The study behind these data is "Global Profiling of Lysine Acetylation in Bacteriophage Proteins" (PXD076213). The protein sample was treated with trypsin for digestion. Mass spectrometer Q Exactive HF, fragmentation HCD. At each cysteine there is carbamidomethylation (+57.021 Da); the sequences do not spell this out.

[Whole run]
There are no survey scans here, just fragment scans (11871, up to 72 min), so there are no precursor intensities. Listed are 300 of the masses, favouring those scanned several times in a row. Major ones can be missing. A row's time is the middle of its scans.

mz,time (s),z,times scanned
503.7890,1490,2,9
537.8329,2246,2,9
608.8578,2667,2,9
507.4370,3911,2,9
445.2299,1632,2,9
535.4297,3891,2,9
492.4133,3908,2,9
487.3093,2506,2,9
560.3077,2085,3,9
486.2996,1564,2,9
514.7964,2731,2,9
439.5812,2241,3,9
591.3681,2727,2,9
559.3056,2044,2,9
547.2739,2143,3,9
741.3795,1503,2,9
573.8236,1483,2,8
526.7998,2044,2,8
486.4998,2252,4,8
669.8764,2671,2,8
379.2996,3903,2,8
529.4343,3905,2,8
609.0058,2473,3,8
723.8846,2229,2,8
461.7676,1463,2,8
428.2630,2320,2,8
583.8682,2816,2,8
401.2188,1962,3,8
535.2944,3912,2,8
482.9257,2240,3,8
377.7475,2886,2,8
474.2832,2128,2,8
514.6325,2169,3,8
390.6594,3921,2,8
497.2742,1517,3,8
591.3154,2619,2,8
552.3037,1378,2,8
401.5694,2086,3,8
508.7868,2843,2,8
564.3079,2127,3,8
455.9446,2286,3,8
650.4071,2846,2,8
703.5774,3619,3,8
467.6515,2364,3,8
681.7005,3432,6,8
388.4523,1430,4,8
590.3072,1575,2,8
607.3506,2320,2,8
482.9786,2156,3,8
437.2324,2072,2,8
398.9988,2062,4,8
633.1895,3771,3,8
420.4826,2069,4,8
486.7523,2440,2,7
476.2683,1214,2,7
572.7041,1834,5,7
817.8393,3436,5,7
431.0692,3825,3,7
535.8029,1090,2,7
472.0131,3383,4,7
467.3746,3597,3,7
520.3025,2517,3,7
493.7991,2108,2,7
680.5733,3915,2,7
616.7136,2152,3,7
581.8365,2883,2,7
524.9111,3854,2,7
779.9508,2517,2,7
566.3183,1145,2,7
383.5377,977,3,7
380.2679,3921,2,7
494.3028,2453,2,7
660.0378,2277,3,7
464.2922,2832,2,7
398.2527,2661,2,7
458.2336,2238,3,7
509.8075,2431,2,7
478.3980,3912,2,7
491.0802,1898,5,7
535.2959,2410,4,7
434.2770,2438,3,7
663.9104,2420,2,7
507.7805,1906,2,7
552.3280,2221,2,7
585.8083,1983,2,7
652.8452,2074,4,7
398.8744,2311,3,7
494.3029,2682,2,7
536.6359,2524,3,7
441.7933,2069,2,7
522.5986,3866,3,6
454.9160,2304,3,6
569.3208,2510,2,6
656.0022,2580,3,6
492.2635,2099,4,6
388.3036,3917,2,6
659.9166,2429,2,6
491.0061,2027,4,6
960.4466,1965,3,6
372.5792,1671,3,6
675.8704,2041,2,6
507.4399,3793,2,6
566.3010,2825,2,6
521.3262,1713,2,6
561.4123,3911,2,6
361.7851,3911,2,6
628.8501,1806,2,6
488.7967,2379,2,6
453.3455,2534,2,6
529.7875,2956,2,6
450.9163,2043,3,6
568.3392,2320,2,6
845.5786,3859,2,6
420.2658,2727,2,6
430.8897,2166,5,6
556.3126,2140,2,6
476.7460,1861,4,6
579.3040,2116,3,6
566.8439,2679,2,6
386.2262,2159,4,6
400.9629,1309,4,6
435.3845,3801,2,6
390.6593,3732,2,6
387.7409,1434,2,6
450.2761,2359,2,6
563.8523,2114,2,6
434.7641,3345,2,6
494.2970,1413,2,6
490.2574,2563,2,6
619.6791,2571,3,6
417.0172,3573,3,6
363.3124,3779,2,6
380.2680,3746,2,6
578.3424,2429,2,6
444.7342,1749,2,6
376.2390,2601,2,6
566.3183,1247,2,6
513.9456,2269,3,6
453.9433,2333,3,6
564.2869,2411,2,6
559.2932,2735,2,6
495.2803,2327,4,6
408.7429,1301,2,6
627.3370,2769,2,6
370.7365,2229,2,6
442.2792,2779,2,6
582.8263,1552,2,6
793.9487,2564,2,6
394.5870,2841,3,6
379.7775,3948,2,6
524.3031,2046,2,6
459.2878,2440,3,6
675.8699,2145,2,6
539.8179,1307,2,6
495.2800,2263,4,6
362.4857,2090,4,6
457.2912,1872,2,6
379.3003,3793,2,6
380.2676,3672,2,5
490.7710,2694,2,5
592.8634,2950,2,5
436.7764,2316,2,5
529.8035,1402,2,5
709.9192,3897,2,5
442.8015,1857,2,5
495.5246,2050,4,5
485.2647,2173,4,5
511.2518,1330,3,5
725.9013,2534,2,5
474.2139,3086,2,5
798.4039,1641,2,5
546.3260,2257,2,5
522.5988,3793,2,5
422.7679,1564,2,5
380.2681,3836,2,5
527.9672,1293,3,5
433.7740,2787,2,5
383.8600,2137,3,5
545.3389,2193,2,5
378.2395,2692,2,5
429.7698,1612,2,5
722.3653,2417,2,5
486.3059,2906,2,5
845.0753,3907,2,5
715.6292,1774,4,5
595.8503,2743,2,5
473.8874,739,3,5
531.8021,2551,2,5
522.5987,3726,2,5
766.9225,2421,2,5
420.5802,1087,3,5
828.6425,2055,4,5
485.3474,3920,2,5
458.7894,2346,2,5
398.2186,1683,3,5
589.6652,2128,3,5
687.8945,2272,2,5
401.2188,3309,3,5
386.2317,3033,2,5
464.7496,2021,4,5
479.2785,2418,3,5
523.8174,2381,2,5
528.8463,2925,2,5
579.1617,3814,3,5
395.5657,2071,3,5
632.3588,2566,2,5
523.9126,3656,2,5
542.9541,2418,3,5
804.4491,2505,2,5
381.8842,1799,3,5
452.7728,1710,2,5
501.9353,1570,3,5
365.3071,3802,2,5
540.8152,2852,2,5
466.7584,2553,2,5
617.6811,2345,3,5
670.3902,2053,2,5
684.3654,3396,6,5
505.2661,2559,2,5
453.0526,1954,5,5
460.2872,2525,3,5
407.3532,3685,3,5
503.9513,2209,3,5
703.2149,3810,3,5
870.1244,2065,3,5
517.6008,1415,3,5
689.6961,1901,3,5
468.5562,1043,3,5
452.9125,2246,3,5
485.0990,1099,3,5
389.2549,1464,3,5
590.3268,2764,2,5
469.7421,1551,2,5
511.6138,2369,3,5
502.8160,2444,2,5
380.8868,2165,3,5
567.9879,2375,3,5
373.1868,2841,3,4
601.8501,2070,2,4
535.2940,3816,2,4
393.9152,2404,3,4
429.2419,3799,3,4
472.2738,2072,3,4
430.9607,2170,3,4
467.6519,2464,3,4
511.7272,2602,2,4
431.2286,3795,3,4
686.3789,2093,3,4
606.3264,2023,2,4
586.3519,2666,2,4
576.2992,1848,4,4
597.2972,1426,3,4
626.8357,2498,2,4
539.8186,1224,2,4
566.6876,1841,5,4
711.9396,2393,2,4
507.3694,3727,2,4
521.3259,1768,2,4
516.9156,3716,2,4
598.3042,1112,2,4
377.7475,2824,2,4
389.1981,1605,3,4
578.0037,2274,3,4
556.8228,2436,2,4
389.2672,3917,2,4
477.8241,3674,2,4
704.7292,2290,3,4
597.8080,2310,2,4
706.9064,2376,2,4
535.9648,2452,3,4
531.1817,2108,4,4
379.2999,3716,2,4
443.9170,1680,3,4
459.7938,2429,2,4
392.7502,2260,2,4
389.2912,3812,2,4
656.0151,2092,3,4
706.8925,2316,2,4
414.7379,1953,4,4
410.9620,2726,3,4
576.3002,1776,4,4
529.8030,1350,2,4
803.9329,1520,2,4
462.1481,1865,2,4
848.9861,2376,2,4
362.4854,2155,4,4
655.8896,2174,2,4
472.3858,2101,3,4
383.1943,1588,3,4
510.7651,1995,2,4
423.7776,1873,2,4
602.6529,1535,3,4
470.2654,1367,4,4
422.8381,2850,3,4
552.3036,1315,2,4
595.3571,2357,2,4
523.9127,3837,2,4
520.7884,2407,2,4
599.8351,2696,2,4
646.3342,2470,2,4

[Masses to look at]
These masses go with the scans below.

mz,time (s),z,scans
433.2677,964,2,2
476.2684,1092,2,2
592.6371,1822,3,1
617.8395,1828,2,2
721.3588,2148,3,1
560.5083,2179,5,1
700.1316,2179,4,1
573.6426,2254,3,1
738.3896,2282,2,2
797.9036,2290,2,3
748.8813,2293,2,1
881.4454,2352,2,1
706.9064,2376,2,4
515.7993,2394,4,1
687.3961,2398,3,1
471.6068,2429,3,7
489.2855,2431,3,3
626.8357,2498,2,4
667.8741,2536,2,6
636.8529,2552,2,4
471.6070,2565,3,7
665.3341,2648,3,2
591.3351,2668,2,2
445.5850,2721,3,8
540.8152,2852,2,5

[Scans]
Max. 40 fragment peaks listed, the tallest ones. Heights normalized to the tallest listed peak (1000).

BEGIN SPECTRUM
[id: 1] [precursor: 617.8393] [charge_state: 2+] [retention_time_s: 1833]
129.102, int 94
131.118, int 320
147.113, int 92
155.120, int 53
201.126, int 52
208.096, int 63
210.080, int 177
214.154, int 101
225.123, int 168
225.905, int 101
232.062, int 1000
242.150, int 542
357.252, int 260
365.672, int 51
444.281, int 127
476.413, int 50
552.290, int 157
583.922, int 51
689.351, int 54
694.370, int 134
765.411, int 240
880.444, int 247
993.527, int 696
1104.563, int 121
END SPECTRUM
Top hit: LQLDASYSPIK
How sure: 99%
Peak labels: y1+ +K at 147.113 | y3+ +PI at 357.252 | y4+ +S at 444.281 | y6+ +SY at 694.370 | y7+ +A at 765.411 | y8+ +D at 880.444 | y9+ +L at 993.527 | b2+ +LQ at 242.150 | y1-H2O+ at 129.102 | y10-NH3+ at 1104.563 | y10-H2O++ at 552.290 | b2-NH3+ at 225.123 | a2+ at 214.154

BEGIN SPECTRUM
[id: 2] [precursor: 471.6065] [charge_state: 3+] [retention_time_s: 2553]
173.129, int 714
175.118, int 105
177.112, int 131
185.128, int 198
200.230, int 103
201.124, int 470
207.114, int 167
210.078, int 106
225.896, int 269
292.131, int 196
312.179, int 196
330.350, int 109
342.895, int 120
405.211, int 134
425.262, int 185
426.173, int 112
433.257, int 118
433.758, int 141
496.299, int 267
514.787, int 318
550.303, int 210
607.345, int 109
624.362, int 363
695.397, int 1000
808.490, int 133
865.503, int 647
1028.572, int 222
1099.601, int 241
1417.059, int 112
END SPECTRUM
Top hit: LSIAYGIAQALHR
How sure: 99%
Peak labels: y1+ +R at 175.118 | y2+ +H at 312.179 | y3+ +L at 425.262 | y4+ +A at 496.299 | y5+ +Q at 624.362 | y6+ +A at 695.397 | y7+ +I at 808.490 | y8+ +G at 865.503 | y8++ at 433.257 | y9+ +Y at 1028.572 | y9++ at 514.787 | y10+ +A at 1099.601 | y10++ at 550.303 | b2+ +LS at 201.124 | a2+ at 173.129 | IA internal at 185.128 | AYG internal at 292.131

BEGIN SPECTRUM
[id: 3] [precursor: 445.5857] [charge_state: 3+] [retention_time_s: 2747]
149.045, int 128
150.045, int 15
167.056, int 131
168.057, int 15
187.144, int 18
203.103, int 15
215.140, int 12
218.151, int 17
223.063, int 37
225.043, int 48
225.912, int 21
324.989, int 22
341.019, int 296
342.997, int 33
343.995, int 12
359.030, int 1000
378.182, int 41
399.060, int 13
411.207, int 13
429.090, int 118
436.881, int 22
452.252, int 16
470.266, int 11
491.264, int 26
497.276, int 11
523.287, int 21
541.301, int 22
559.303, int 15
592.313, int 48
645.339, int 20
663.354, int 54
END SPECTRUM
Top hit: TTLTAAIATICAK
How sure: 90%
Peak labels: y2+ +AK at 218.151 | y3+ +C at 378.182 | y4+ +I at 491.264 | y5+ +T at 592.313 | y6+ +A at 663.354 | b2+ +TT at 203.103 | b6+ at 559.303 | y6-H2O+ at 645.339 | b5-H2O+ at 470.266 | b6-H2O+ at 541.301

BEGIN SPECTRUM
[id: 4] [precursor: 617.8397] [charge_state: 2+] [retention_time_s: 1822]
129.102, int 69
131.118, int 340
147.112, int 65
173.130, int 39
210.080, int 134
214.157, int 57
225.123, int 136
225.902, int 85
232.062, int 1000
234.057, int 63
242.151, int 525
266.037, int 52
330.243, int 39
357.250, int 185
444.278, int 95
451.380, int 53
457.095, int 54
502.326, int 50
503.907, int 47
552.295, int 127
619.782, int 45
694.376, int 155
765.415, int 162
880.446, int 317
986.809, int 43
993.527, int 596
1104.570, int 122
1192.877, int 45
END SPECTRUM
The same precursor as scan 1 and at about the same time. Shared peaks include scan 1's b2+, y1+, y3+, y4+, y6+, y7+, y8+ and y9+.
Top hit: LQLDASYSPIK
How sure: 99%
Peak labels: y1+ +K at 147.112 | y3+ +PI at 357.250 | y4+ +S at 444.278 | y6+ +SY at 694.376 | y7+ +A at 765.415 | y8+ +D at 880.446 | y9+ +L at 993.527 | b2+ +LQ at 242.151 | y1-H2O+ at 129.102 | y10-NH3+ at 1104.570 | y10-H2O++ at 552.295 | b2-NH3+ at 225.123 | a2+ at 214.157

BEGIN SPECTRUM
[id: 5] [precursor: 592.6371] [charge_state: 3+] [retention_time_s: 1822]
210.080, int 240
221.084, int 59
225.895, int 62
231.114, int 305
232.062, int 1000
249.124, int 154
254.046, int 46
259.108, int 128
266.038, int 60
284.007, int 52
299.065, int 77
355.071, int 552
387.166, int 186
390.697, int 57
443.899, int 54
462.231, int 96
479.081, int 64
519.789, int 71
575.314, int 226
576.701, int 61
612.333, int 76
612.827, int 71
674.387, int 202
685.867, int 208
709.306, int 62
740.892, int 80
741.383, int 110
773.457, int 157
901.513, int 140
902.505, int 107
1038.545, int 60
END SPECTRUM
Top hit: EFQFGQHQVVLETGR at M+1
How sure: 99%
Peak labels: y4+ at 462.231 | y5+ +L at 575.314 | y6+ +V at 674.387 | y7+ +V at 773.457 | y8+ +Q at 901.513 | y9++ +H at 519.789 | y11++ +GQ at 612.333 | y12++ +F at 685.867 | y13-H2O++ at 740.892 | y13-NH3++ at 741.383 | b2-H2O+ at 259.108 | b3-H2O+ at 387.166 | a2+ at 249.124

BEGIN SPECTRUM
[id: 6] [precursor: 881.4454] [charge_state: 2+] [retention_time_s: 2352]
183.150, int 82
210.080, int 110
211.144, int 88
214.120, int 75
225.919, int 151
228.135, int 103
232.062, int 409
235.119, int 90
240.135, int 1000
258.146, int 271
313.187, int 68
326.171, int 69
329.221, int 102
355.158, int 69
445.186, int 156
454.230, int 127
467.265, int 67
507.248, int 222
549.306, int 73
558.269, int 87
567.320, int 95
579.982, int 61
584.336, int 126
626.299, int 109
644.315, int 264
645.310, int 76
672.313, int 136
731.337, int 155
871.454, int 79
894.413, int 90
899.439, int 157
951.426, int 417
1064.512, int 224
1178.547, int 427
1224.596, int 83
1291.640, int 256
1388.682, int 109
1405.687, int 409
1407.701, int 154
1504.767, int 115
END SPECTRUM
Top hit: GTVVNLNLGYSHPIDY
How sure: 99%
Peak labels: y4+ at 507.248 | y5+ +H at 644.315 | y6+ +S at 731.337 | y7+ +Y at 894.413 | y8+ +G at 951.426 | y9+ +L at 1064.512 | y10+ +N at 1178.547 | y11+ +L at 1291.640 | y12+ +N at 1405.687 | y13+ +V at 1504.767 | b3+ +GTV at 258.146 | b6+ +VNL at 584.336 | y5-H2O+ at 626.299 | y12-NH3+ at 1388.682 | b3-H2O+ at 240.135 | b5-NH3+ at 454.230 | b6-NH3+ at 567.320 | PI-CO internal at 183.150 | PI internal at 211.144 | VN internal at 214.120 | NL internal at 228.135 | HP internal at 235.119 | VVN internal at 313.187 | PID internal at 326.171 | GYSH internal at 445.186

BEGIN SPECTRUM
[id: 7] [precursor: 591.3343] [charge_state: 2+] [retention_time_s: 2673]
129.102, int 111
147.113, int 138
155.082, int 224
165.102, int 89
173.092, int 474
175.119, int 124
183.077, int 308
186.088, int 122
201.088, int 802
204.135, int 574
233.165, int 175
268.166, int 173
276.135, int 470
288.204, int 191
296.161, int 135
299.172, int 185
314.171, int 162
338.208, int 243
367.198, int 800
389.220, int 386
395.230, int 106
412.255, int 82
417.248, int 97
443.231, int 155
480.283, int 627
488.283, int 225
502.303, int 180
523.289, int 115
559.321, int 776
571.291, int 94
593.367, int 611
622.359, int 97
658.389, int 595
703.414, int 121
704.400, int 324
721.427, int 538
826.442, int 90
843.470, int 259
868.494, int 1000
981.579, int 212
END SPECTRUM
Top hit: EAIFQILYGK
How sure: 99%
Peak labels: y1+ +K at 147.113 | y2+ +G at 204.135 | y3+ +Y at 367.198 | y4+ +L at 480.283 | y5+ +I at 593.367 | y6+ +Q at 721.427 | y7+ +F at 868.494 | y8+ +I at 981.579 | b2+ +EA at 201.088 | b3+ +I at 314.171 | y1-H2O+ at 129.102 | y6-NH3+ at 704.400 | b2-H2O+ at 183.077 | b3-H2O+ at 296.161 | b4-H2O+ at 443.231 | b5-H2O+ at 571.291 | a2+ at 173.092 | FQ internal at 276.135 | IFQ internal at 389.220 | IFQI internal at 502.303

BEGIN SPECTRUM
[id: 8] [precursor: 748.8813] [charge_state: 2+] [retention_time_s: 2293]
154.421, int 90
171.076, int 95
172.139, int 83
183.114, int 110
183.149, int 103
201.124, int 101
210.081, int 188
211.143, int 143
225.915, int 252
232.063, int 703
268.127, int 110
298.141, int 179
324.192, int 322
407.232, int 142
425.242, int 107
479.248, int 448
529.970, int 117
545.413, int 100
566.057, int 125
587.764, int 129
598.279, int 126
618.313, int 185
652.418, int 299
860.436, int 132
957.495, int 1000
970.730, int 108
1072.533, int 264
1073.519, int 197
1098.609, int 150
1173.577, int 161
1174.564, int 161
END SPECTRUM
Top hit: (pyro)-QIVTDPLEEEVNK
How sure: 90%
Peak labels: y5+ at 618.313 | y7+ +LE at 860.436 | y8+ +P at 957.495 | y8++ at 479.248 | y9+ +D at 1072.533 | y10+ +T at 1173.577 | b3+ +(pyro)-QIV at 324.192 | b4+ +T at 425.242 | b4-H2O+ at 407.232 | VT-H2O internal at 183.114 | PL-CO internal at 183.149 | VT internal at 201.124 | PL internal at 211.143 | PLEEE internal at 598.279

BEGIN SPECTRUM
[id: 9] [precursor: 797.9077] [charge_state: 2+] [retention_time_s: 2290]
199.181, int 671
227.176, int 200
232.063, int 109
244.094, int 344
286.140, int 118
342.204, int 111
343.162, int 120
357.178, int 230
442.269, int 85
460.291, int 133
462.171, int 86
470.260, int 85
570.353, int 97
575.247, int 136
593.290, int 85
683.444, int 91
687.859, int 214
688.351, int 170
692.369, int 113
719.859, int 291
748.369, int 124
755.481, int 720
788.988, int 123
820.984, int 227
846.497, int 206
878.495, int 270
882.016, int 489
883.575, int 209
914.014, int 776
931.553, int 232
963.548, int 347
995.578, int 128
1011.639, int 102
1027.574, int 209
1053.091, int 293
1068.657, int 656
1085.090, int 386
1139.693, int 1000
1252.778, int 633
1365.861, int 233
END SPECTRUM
Top hit: VGPGGM(ox)FQIVADM(ox)LK
How sure: 90%
Peak labels: y5+ at 593.290 | y6+ +V at 692.369 | y13++ at 719.859 | y14++ +G at 748.369 | y13-CH4SO++ at 687.859

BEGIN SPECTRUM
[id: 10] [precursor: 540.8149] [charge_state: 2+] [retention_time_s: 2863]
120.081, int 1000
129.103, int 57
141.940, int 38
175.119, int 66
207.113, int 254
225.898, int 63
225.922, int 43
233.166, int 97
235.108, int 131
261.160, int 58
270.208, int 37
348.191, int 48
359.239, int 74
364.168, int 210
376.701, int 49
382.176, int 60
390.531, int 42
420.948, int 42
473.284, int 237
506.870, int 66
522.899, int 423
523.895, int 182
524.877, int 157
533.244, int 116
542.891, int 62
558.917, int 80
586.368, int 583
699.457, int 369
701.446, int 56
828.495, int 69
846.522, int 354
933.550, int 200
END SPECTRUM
Top hit: FSFLLNALR
How sure: 99%
Peak labels: y1+ +R at 175.119 | y3+ +AL at 359.239 | y4+ +N at 473.284 | y5+ +L at 586.368 | y6+ +L at 699.457 | y7+ +F at 846.522 | y8+ +S at 933.550 | b2+ +FS at 235.108 | b3+ +F at 382.176 | b3-H2O+ at 364.168 | a2+ at 207.113 | FL-CO internal at 233.166 | FL internal at 261.160 | SFL internal at 348.191 | imm(F) at 120.081

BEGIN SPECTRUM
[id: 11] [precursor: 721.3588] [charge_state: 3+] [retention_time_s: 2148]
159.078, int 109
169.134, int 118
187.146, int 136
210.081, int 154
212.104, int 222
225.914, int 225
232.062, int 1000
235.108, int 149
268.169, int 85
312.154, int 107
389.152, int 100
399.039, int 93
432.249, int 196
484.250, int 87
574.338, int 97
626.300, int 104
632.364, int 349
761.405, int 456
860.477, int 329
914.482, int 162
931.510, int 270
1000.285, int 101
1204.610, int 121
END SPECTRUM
Top hit: GTAFDPVAAEGGSAAVETVGEVK
How sure: 90%
Peak labels: y4+ at 432.249 | y6+ +TV at 632.364 | y7+ +E at 761.405 | y8+ +V at 860.477 | y9+ +A at 931.510 | b2+ +GT at 159.078 | y9-NH3+ at 914.482 | b3-H2O+ at 212.104 | PVA internal at 268.169

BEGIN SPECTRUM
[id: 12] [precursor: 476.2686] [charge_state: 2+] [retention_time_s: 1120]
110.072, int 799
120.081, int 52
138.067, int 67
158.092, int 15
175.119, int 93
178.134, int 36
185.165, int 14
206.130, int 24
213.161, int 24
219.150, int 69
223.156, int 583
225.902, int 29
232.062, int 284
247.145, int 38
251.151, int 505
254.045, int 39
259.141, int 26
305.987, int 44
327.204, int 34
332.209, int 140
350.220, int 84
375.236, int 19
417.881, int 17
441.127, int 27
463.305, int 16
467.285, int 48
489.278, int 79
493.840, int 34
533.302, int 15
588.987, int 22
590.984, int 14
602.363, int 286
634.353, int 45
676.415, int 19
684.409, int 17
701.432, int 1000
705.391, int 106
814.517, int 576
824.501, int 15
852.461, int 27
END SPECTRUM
Top hit: VFATITGSR
How sure: 90%
Peak labels: y1+ +R at 175.119 | y5+ at 533.302 | y6+ +T at 634.353 | y7+ +A at 705.391 | y8+ +F at 852.461 | b2+ +VF at 247.145 | y1-NH3+ at 158.092 | a2+ at 219.150 | imm(F) at 120.081
Looks chimeric with: HLVINVTR, charge 2, m/z 476.29; its peaks: b2+ at 251.151 | b3+ at 350.220 | y3+ at 375.236 | b4+ at 463.305 | y4+ at 489.278 | y5+ at 602.363 | b6+ at 676.415 | y6+ at 701.432 | y7+ at 814.517

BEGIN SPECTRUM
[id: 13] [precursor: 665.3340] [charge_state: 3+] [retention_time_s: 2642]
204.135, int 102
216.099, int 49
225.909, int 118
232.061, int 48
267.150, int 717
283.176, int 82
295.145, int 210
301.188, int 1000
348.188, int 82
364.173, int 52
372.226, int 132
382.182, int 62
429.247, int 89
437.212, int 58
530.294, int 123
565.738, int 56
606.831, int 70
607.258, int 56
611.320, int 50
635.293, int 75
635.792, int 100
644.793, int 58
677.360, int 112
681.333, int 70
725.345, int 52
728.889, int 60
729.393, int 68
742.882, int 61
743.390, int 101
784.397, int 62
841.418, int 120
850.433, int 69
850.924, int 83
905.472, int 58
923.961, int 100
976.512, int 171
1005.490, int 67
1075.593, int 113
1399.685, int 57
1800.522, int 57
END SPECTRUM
Top hit: FFNEFPM(ox)TASGKAQKFK
How sure: 60%
Peak labels: y11++ at 606.831 | y13++ +FP at 728.889 | y15++ +NE at 850.433 | y16++ +F at 923.961 | b2+ +FF at 295.145 | b15++ at 850.924 | y14-H2O++ at 784.397 | y15-H2O++ at 841.418 | a2+ at 267.150 | ASG internal at 216.099 | y13++ 13C at 729.393

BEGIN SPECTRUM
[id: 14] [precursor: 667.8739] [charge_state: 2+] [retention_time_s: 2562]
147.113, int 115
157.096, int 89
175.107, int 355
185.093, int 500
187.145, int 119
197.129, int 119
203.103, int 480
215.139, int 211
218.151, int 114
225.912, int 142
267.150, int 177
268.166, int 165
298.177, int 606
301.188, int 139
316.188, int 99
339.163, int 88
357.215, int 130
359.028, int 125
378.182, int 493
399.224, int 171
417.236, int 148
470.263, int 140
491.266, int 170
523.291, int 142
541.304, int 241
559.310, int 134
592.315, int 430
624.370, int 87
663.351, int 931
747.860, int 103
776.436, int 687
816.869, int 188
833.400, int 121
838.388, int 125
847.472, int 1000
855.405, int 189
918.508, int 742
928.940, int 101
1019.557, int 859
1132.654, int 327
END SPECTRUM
Same neutral mass as scan 3, in a different charge state, but 3 min earlier. Shared peaks include that scan's b2+, b6+, y2+, y3+, y4+, y5+ and y6+.
Top hit: TTLTAAIATICAK
How sure: 99%
Peak labels: y1+ +K at 147.113 | y2+ +A at 218.151 | y3+ +C at 378.182 | y4+ +I at 491.266 | y5+ +T at 592.315 | y6+ +A at 663.351 | y7+ +I at 776.436 | y8+ +A at 847.472 | y9+ +A at 918.508 | y10+ +T at 1019.557 | b2+ +TT at 203.103 | b3+ +L at 316.188 | b4+ +T at 417.236 | b6+ +AA at 559.310 | b2-H2O+ at 185.093 | b3-H2O+ at 298.177 | b4-H2O+ at 399.224 | b5-H2O+ at 470.263 | b6-H2O+ at 541.304 | a2+ at 175.107 | TL-CO internal at 187.145 | TL-H2O internal at 197.129 | TL internal at 215.139 | LTAA internal at 357.215

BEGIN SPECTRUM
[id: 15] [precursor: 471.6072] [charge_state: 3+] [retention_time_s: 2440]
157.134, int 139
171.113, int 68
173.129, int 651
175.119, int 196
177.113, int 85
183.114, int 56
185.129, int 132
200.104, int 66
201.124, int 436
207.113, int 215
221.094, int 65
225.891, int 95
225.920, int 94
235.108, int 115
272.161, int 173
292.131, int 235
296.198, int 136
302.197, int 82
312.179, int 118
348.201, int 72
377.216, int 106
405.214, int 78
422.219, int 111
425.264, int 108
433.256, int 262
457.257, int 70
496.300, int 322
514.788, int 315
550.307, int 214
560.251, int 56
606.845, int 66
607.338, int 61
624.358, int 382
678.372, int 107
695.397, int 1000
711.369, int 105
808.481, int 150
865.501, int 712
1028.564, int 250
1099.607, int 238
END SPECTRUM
The same precursor as scan 2, but 2 min earlier. Recurring here: that scan's y6+, y7+, y8+, y8++, y9+, y9++, y10+ and y10++.
Top hit: LSIAYGIAQALHR
How sure: 99%
Peak labels: y1+ +R at 175.119 | y2+ +H at 312.179 | y3+ +L at 425.264 | y4+ +A at 496.300 | y5+ +Q at 624.358 | y6+ +A at 695.397 | y6++ at 348.201 | y7+ +I at 808.481 | y8+ +G at 865.501 | y8++ at 433.256 | y9+ +Y at 1028.564 | y9++ at 514.788 | y10+ +A at 1099.607 | y10++ at 550.307 | y11++ +I at 606.845 | b2+ +LS at 201.124 | y5-NH3+ at 607.338 | y6-NH3+ at 678.372 | b2-H2O+ at 183.114 | b3-H2O+ at 296.198 | a2+ at 173.129 | IA-CO internal at 157.134 | GI internal at 171.113 | IA internal at 185.129 | AQ internal at 200.104 | AY-CO internal at 207.113 | YG internal at 221.094 | AY internal at 235.108 | SIA internal at 272.161 | AYG internal at 292.131 | IAYG internal at 405.214

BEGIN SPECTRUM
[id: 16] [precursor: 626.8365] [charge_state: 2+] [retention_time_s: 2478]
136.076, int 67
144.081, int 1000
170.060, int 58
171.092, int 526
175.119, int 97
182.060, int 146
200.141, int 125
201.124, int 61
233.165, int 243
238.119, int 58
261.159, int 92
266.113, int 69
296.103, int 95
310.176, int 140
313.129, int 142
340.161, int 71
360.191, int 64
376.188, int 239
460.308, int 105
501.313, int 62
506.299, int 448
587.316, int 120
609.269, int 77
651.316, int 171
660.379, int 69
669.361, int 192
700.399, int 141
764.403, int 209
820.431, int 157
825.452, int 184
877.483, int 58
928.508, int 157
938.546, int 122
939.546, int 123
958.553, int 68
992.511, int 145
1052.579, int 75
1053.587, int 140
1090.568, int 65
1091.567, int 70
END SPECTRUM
Top hit: LFDIISEM(ox)IR
How sure: 99%
Peak labels: y1+ +R at 175.119 | y5+ at 651.316 | y6+ +I at 764.403 | y7+ +I at 877.483 | y8+ +D at 992.511 | b2+ +LF at 261.159 | b3+ +D at 376.188 | y5-CH4SO+ at 587.316 | y6-CH4SO+ at 700.399 | y8-CH4SO+ at 928.508 | a2+ at 233.165

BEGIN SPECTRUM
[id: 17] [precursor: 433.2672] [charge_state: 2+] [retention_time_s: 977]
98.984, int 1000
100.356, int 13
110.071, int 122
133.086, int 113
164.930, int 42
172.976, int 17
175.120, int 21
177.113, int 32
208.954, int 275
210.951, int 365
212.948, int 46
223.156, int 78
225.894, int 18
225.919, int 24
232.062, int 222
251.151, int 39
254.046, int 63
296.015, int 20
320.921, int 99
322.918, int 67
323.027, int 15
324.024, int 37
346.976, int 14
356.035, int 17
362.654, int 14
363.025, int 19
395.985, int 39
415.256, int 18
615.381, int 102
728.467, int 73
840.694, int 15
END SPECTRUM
Top hit: not identified

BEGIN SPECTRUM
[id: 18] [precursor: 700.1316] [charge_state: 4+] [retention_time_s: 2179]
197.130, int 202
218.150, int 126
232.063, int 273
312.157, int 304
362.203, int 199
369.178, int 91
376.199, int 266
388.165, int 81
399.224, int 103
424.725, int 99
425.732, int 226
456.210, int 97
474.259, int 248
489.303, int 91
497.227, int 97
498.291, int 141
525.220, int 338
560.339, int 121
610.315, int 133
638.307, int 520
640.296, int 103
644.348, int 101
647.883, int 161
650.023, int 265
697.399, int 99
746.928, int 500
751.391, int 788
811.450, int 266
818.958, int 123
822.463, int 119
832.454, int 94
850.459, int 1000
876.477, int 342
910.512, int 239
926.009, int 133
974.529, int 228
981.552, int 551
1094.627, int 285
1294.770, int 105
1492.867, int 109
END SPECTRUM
Top hit: SYHHILVPVDGSPTSLIAVNHAASLAK
How sure: 99%
Peak labels: y2+ +AK at 218.150 | y5+ +ASL at 489.303 | y6+ +A at 560.339 | y7+ +H at 697.399 | y8+ +N at 811.450 | y9+ +V at 910.512 | y10+ +A at 981.552 | y11+ +I at 1094.627 | y13+ +SL at 1294.770 | y13++ at 647.883 | y15+ +PT at 1492.867 | y15++ at 746.928 | y15+++ at 498.291 | y17++ +GS at 818.958 | y18++ +D at 876.477 | y19++ +V at 926.009 | y20++ +P at 974.529 | y20+++ at 650.023 | b3+ +SYH at 388.165 | b4+ +H at 525.220 | b5+ +I at 638.307 | b6+ +L at 751.391 | b6++ at 376.199 | b7+ +V at 850.459 | b7++ at 425.732 | b8++ +P at 474.259 | b7-H2O+ at 832.454 | a4+ at 497.227 | a5+ at 610.315 | a7+ at 822.463 | VP internal at 197.130 | PVD internal at 312.157 | PVDG internal at 369.178 | PTSL internal at 399.224 | PVDGS internal at 456.210

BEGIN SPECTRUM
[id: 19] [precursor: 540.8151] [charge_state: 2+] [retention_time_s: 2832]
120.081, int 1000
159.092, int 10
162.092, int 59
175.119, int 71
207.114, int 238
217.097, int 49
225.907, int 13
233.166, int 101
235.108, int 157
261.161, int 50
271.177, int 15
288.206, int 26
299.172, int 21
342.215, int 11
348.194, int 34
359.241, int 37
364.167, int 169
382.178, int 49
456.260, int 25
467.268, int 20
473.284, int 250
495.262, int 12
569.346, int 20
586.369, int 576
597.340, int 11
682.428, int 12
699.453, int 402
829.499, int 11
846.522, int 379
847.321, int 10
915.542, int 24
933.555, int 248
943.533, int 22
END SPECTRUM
The same precursor as scan 10. Shared peaks include that scan's b3+, y1+, y3+, y4+, y5+, y6+, y7+ and y8+.
Top hit: FSFLLNALR
How sure: 99%
Peak labels: y1+ +R at 175.119 | y2+ +L at 288.206 | y3+ +A at 359.241 | y4+ +N at 473.284 | y5+ +L at 586.369 | y6+ +L at 699.453 | y7+ +F at 846.522 | y8+ +S at 933.555 | b2+ +FS at 235.108 | b3+ +F at 382.178 | b4+ +L at 495.262 | y2-NH3+ at 271.177 | y3-NH3+ at 342.215 | y4-NH3+ at 456.260 | y5-NH3+ at 569.346 | y6-NH3+ at 682.428 | y7-NH3+ at 829.499 | y8-H2O+ at 915.542 | b2-H2O+ at 217.097 | b3-H2O+ at 364.167 | a2+ at 207.114 | a4+ at 467.268 | FL-CO internal at 233.166 | FL internal at 261.161 | LNA internal at 299.172 | SFL internal at 348.194 | imm(F) at 120.081

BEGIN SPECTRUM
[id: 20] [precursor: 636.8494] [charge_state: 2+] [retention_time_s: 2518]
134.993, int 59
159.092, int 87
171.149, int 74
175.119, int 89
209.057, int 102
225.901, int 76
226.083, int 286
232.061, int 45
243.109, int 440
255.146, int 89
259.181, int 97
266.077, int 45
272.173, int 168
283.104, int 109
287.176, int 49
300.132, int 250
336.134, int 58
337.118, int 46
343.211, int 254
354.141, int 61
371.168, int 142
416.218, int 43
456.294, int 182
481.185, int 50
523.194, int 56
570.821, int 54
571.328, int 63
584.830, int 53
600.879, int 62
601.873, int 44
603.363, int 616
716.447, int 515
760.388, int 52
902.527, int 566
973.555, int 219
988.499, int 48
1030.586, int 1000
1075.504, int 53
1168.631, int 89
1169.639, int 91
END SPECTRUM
Top hit: NQGAWLFIAPR
How sure: 99%
Peak labels: y1+ +R at 175.119 | y2+ +P at 272.173 | y3+ +A at 343.211 | y4+ +I at 456.294 | y5+ +F at 603.363 | y6+ +L at 716.447 | y7+ +W at 902.527 | y9+ +GA at 1030.586 | b2+ +NQ at 243.109 | b3+ +G at 300.132 | b4+ +A at 371.168 | y2-NH3+ at 255.146 | b2-NH3+ at 226.083 | b3-NH3+ at 283.104 | b4-NH3+ at 354.141 | imm(W) at 159.092

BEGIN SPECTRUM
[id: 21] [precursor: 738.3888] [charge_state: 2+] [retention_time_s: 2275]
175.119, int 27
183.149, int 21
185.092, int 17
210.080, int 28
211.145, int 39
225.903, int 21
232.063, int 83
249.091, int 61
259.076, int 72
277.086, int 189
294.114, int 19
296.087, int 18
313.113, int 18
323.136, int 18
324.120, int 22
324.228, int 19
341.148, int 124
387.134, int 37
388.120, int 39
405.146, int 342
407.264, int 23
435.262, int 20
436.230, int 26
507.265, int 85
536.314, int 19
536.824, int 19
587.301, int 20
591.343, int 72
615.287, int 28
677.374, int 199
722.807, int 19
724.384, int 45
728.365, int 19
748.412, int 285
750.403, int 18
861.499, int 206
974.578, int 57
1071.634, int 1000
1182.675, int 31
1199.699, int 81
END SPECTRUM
Top hit: M(ox)EQPIIAGIAFNR
How sure: 99%
Peak labels: y1+ +R at 175.119 | y3+ +FN at 436.230 | y4+ +A at 507.265 | y6+ +GI at 677.374 | y7+ +A at 748.412 | y8+ +I at 861.499 | y9+ +I at 974.578 | y10+ +P at 1071.634 | y10++ at 536.314 | y11+ +Q at 1199.699 | b2+ +M(ox)E at 277.086 | b3+ +Q at 405.146 | b5+ +PI at 615.287 | b6+ +I at 728.365 | y11-NH3+ at 1182.675 | b2-H2O+ at 259.076 | b3-CH4SO+ at 341.148 | b3-H2O+ at 387.134 | b3-NH3+ at 388.120 | a2+ at 249.091 | PI-CO internal at 183.149 | PI internal at 211.145 | PII internal at 324.228

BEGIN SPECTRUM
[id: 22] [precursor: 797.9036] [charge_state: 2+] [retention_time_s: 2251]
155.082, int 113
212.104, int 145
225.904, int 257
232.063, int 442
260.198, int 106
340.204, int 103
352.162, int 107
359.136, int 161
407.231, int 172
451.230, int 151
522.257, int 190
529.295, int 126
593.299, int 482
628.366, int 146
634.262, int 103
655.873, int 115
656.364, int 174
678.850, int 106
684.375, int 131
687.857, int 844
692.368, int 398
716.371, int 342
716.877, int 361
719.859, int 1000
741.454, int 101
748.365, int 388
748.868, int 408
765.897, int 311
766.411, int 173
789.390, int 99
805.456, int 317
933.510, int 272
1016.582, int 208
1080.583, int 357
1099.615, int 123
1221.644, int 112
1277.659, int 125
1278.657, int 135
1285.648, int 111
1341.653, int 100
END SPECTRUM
Same precursor as scan 9. The peaks in common include that scan's y5+, y6+, y13++ and y14++.
Top hit: VGPGGM(ox)FQIVADM(ox)LK
How sure: 99%
Peak labels: y2+ +LK at 260.198 | y3+ +M(ox) at 407.231 | y4+ +D at 522.257 | y5+ +A at 593.299 | y6+ +V at 692.368 | y7+ +I at 805.456 | y8+ +Q at 933.510 | y9+ +F at 1080.583 | y12+ +GGM(ox) at 1341.653 | y13++ +P at 719.859 | y14++ +G at 748.365 | y6-CH4SO+ at 628.366 | y7-CH4SO+ at 741.454 | y9-CH4SO+ at 1016.582 | y12-CH4SO+ at 1277.659 | y13-CH4SO++ at 687.857 | y14-CH4SO++ at 716.371 | b6-CH4SO+ at 451.230 | precursor-NH3++ at 789.390 | GP internal at 155.082 | GPG internal at 212.104 | PGGM(ox) internal at 359.136 | y14-CH4SO++ 13C at 716.877 | y14++ 13C at 748.868 | y12-CH4SO+ 13C at 1278.657

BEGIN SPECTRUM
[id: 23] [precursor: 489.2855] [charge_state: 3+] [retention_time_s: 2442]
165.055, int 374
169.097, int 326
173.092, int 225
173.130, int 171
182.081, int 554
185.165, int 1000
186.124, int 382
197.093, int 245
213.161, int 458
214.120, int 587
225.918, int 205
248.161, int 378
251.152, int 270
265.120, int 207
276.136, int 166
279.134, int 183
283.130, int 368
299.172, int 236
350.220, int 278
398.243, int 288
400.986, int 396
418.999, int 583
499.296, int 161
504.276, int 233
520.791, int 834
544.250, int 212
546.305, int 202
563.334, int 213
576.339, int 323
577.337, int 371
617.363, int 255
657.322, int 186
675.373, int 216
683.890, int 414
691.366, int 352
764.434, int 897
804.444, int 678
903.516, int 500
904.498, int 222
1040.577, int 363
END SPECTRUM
Top hit: VNVLHVLDSLQTK
How sure: 99%
Peak labels: y2+ +TK at 248.161 | y5+ +SLQ at 576.339 | y6+ +D at 691.366 | y7+ +L at 804.444 | y8+ +V at 903.516 | y9+ +H at 1040.577 | y9++ at 520.791 | y10++ +L at 577.337 | y12++ +NV at 683.890 | b2+ +VN at 214.120 | b5+ +VLH at 563.334 | y12-NH3++ at 675.373 | b2-NH3+ at 197.093 | b5-NH3+ at 546.305 | a2+ at 186.124 | VL-CO internal at 185.165 | VL internal at 213.161 | LH internal at 251.152 | VLH internal at 350.220

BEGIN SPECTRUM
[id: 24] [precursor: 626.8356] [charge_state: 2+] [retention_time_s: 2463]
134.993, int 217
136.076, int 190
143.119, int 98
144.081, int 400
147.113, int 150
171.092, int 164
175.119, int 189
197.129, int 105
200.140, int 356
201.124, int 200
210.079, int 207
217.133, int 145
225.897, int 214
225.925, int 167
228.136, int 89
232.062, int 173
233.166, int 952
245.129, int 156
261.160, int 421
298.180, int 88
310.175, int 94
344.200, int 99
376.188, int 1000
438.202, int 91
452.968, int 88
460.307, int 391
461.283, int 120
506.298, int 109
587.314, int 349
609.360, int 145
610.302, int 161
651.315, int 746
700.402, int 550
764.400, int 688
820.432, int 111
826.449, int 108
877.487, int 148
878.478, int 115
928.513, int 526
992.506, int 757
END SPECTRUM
Same precursor as scan 16 and at about the same time. Recurring here: scan 16's b2+, b3+, y1+, y5+, y6+, y7+ and y8+.
Top hit: LFDIISEM(ox)IR
How sure: 99%
Peak labels: y1+ +R at 175.119 | y5+ at 651.315 | y6+ +I at 764.400 | y7+ +I at 877.487 | y8+ +D at 992.506 | b2+ +LF at 261.160 | b3+ +D at 376.188 | y5-CH4SO+ at 587.314 | y6-CH4SO+ at 700.402 | y8-CH4SO+ at 928.513 | a2+ at 233.166 | IS internal at 201.124

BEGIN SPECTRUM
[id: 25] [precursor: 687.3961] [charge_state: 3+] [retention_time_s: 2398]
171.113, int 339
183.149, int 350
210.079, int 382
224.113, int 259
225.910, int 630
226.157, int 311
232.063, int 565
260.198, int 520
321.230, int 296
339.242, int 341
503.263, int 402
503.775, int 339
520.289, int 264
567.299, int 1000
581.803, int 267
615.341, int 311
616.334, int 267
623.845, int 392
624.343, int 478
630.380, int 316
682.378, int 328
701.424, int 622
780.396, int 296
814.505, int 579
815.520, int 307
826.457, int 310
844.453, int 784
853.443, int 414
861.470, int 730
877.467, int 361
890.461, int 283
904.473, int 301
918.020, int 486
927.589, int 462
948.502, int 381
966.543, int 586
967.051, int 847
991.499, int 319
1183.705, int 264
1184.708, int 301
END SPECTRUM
Top hit: KPIAAVCHGAQLLAAADILK
How sure: 99%
Peak labels: y2+ +LK at 260.198 | y6+ at 630.380 | y7+ +A at 701.424 | y8+ +L at 814.505 | y9+ +L at 927.589 | y12+ +GAQ at 1183.705 | y17++ at 861.470 | y18++ +I at 918.020 | y19++ +P at 966.543 | b2+ +KP at 226.157 | b3+ +I at 339.242 | b8+ at 877.467 | b10++ +GA at 503.263 | b11++ +Q at 567.299 | b12++ +L at 623.845 | b17++ at 844.453 | b3-H2O+ at 321.230 | AV internal at 171.113 | b12++ 13C at 624.343 | y19++ 13C at 967.051 | y12+ 13C at 1184.708

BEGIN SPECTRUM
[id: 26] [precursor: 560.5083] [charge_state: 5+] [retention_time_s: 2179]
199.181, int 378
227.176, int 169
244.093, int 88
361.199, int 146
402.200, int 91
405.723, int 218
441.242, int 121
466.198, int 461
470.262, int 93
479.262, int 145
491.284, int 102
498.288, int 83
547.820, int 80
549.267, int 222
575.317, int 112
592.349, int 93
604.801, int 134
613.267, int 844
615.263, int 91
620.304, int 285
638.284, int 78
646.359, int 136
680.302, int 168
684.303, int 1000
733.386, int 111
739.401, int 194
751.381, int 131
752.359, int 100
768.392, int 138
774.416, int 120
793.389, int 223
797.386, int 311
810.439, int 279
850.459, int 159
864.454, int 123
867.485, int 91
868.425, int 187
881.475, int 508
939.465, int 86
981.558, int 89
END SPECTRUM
Top hit: SYHHILVPVDGSPTSLIAVNHAASLAK at M+1
How sure: 60%
Peak labels: y10+ at 981.558 | y10++ at 491.284 | y11++ +I at 547.820 | y15+++ at 498.288 | b6+ at 751.381 | b7+ +V at 850.459 | y17-NH3++ at 810.439 | b5-H2O+ at 620.304 | b6-H2O+ at 733.386

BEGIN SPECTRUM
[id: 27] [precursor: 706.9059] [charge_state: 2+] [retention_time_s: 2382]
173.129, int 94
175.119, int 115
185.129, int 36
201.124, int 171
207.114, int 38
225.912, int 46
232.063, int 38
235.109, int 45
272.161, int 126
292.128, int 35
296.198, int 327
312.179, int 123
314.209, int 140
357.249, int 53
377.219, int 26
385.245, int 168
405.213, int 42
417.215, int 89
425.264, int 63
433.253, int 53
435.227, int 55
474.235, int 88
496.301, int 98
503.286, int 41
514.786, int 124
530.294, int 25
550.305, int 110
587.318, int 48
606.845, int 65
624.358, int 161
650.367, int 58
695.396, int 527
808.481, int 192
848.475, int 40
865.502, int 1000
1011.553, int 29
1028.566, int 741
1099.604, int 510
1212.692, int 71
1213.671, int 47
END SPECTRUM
The same neutral mass as scan 2, in a different charge state, but 3 min earlier. The peaks in common include scan 2's y6+, y7+, y8+, y8++, y9+, y9++, y10+ and y10++.
Top hit: LSIAYGIAQALHR
How sure: 99%
Peak labels: y1+ +R at 175.119 | y2+ +H at 312.179 | y3+ +L at 425.264 | y4+ +A at 496.301 | y5+ +Q at 624.358 | y6+ +A at 695.396 | y7+ +I at 808.481 | y8+ +G at 865.502 | y8++ at 433.253 | y9+ +Y at 1028.566 | y9++ at 514.786 | y10+ +A at 1099.604 | y10++ at 550.305 | y11+ +I at 1212.692 | y11++ at 606.845 | y12++ +S at 650.367 | b2+ +LS at 201.124 | b3+ +I at 314.209 | b4+ +A at 385.245 | y8-NH3+ at 848.475 | b3-H2O+ at 296.198 | b5-H2O+ at 530.294 | b6-H2O+ at 587.318 | a2+ at 173.129 | a4+ at 357.249 | IA internal at 185.129 | AY-CO internal at 207.114 | AY internal at 235.109 | SIA internal at 272.161 | AYG internal at 292.128 | IAYG internal at 405.213 | SIAY internal at 435.227

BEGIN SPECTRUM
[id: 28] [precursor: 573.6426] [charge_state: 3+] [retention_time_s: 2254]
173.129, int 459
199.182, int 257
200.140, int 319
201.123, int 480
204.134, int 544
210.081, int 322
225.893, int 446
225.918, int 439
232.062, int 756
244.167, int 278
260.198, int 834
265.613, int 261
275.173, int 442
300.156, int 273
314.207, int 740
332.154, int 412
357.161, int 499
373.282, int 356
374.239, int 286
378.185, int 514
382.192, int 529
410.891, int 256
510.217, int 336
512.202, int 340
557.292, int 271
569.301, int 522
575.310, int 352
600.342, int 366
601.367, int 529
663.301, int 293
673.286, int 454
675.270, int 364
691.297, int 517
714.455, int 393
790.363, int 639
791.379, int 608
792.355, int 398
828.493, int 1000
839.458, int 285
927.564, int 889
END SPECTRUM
Top hit: none found

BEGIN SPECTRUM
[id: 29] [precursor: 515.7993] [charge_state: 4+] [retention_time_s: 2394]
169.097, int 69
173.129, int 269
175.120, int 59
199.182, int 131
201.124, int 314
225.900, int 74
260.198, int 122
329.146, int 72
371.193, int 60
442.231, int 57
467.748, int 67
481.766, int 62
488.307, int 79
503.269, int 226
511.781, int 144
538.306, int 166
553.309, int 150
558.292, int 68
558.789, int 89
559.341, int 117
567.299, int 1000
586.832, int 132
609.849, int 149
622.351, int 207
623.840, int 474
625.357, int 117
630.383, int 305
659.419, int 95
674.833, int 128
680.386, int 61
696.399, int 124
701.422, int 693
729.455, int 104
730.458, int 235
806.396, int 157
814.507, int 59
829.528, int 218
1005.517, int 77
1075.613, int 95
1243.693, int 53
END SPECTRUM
The same neutral mass as scan 25, at another charge and at about the same time. The peaks in common include that scan's b10++, b11++, b12++, y2+, y6+, y7+ and y8+.
Top hit: KPIAAVCHGAQLLAAADILK
How sure: 90%
Peak labels: y2+ +LK at 260.198 | y4+ +DI at 488.307 | y5+ +A at 559.341 | y6+ +A at 630.383 | y7+ +A at 701.422 | y8+ +L at 814.507 | b9++ at 467.748 | b10+ +A at 1005.517 | b10++ at 503.269 | b11++ +Q at 567.299 | b12++ +L at 623.840 | b13++ +L at 680.386 | b11-H2O++ at 558.292 | b11-NH3++ at 558.789 | AAAD internal at 329.146 | AADI internal at 371.193

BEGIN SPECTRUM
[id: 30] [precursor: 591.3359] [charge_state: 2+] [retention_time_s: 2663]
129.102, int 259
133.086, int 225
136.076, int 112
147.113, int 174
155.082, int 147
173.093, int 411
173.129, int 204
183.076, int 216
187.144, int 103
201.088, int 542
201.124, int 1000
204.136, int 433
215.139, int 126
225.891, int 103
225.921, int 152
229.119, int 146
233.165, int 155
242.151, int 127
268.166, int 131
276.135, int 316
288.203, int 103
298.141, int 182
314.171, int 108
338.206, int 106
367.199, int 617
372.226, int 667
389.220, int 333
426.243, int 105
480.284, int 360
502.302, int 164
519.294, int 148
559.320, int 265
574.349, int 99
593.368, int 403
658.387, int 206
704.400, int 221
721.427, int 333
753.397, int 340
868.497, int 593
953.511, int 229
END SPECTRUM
Same precursor as scan 7 and at about the same time. Shared peaks include that scan's b3+, y1+, y2+, y3+, y4+, y5+, y6+ and y7+.
Top hit: EAIFQILYGK
How sure: 99%
Peak labels: y1+ +K at 147.113 | y2+ +G at 204.136 | y3+ +Y at 367.199 | y4+ +L at 480.284 | y5+ +I at 593.368 | y6+ +Q at 721.427 | y7+ +F at 868.497 | b2+ +EA at 201.088 | b3+ +I at 314.171 | y1-H2O+ at 129.102 | y6-NH3+ at 704.400 | y7-NH3++ at 426.243 | b2-H2O+ at 183.076 | a2+ at 173.093 | QI internal at 242.151 | FQ internal at 276.135 | IFQ internal at 389.220 | IFQI internal at 502.302 | imm(Y) at 136.076
Looks chimeric with: DISLSFFPGAK, charge 2, m/z 591.32; its peaks: b2+ at 229.119 | y4+ at 372.226 | y5+ at 519.294 | y7+ at 753.397 | y9+ at 953.511

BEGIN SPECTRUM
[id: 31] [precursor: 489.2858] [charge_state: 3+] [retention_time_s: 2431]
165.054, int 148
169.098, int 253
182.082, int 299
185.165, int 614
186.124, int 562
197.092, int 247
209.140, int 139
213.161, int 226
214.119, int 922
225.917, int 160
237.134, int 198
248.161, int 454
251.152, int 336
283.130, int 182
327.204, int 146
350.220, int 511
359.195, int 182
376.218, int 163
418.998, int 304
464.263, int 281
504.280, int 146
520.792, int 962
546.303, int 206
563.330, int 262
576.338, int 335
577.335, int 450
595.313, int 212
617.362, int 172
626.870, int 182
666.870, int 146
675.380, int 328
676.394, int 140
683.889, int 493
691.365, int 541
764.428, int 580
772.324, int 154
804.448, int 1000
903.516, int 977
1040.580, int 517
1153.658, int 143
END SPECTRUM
Same precursor as scan 23 and at about the same time. Recurring here: that scan's y5+, y6+, y7+, y8+, y9+, y9++, y10++ and y12++.
Top hit: VNVLHVLDSLQTK
How sure: 99%
Peak labels: y2+ +TK at 248.161 | y3+ +Q at 376.218 | y5+ +SL at 576.338 | y6+ +D at 691.365 | y7+ +L at 804.448 | y8+ +V at 903.516 | y9+ +H at 1040.580 | y9++ at 520.792 | y10+ +L at 1153.658 | y10++ at 577.335 | y11++ +V at 626.870 | y12++ +N at 683.889 | b2+ +VN at 214.119 | b5+ +VLH at 563.330 | y3-NH3+ at 359.195 | y12-NH3++ at 675.380 | b2-NH3+ at 197.092 | b5-NH3+ at 546.303 | a2+ at 186.124 | VL-CO internal at 185.165 | HV-CO internal at 209.140 | VL internal at 213.161 | HV internal at 237.134 | LH internal at 251.152 | NVL internal at 327.204 | VLH internal at 350.220 | NVLH internal at 464.263

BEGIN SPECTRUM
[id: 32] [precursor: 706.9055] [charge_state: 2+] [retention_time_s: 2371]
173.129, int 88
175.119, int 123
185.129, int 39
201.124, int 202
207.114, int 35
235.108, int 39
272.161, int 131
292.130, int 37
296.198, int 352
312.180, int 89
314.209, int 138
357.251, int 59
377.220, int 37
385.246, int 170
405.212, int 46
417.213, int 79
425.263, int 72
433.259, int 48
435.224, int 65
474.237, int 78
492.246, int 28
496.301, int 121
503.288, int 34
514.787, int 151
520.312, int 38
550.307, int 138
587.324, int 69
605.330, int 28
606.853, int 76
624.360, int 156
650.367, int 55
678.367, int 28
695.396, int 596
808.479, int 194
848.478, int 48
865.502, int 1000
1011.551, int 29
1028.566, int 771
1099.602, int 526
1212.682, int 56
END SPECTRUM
The same precursor as scan 27 and at about the same time. Shared peaks include that scan's y8++, y9+, y9++, y10+, y10++, y11+, y11++ and y12++.
Top hit: LSIAYGIAQALHR
How sure: 99%
Peak labels: y1+ +R at 175.119 | y2+ +H at 312.180 | y3+ +L at 425.263 | y4+ +A at 496.301 | y5+ +Q at 624.360 | y6+ +A at 695.396 | y7+ +I at 808.479 | y8+ +G at 865.502 | y8++ at 433.259 | y9+ +Y at 1028.566 | y9++ at 514.787 | y10+ +A at 1099.602 | y10++ at 550.307 | y11+ +I at 1212.682 | y11++ at 606.853 | y12++ +S at 650.367 | b2+ +LS at 201.124 | b3+ +I at 314.209 | b4+ +A at 385.246 | b6+ +YG at 605.330 | y6-NH3+ at 678.367 | y8-NH3+ at 848.478 | b3-H2O+ at 296.198 | b6-H2O+ at 587.324 | a2+ at 173.129 | a4+ at 357.251 | IA internal at 185.129 | AY-CO internal at 207.114 | AY internal at 235.108 | SIA internal at 272.161 | AYG internal at 292.130 | IAYG internal at 405.212 | SIAY internal at 435.224

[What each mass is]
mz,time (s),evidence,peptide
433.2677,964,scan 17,unknown
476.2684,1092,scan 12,VFATITGSR
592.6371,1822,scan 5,EFQFGQHQVVLETGR at M+1
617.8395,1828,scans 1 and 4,LQLDASYSPIK
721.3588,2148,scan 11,GTAFDPVAAEGGSAAVETVGEVK
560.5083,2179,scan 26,SYHHILVPVDGSPTSLIAVNHAASLAK at M+1 (uncertain)
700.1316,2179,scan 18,SYHHILVPVDGSPTSLIAVNHAASLAK
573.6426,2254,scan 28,unknown
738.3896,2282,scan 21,M(ox)EQPIIAGIAFNR
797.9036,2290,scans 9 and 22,VGPGGM(ox)FQIVADM(ox)LK
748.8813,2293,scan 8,(pyro)-QIVTDPLEEEVNK
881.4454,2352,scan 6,GTVVNLNLGYSHPIDY
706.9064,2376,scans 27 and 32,LSIAYGIAQALHR
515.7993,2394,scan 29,KPIAAVCHGAQLLAAADILK
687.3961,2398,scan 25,KPIAAVCHGAQLLAAADILK
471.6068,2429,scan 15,LSIAYGIAQALHR
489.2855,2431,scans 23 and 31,VNVLHVLDSLQTK
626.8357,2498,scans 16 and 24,LFDIISEM(ox)IR
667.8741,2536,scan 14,TTLTAAIATICAK
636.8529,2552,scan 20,NQGAWLFIAPR
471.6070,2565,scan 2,LSIAYGIAQALHR
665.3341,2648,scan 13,FFNEFPM(ox)TASGKAQKFK (uncertain)
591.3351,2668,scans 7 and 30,EAIFQILYGK
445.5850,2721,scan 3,TTLTAAIATICAK
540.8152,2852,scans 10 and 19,FSFLLNALR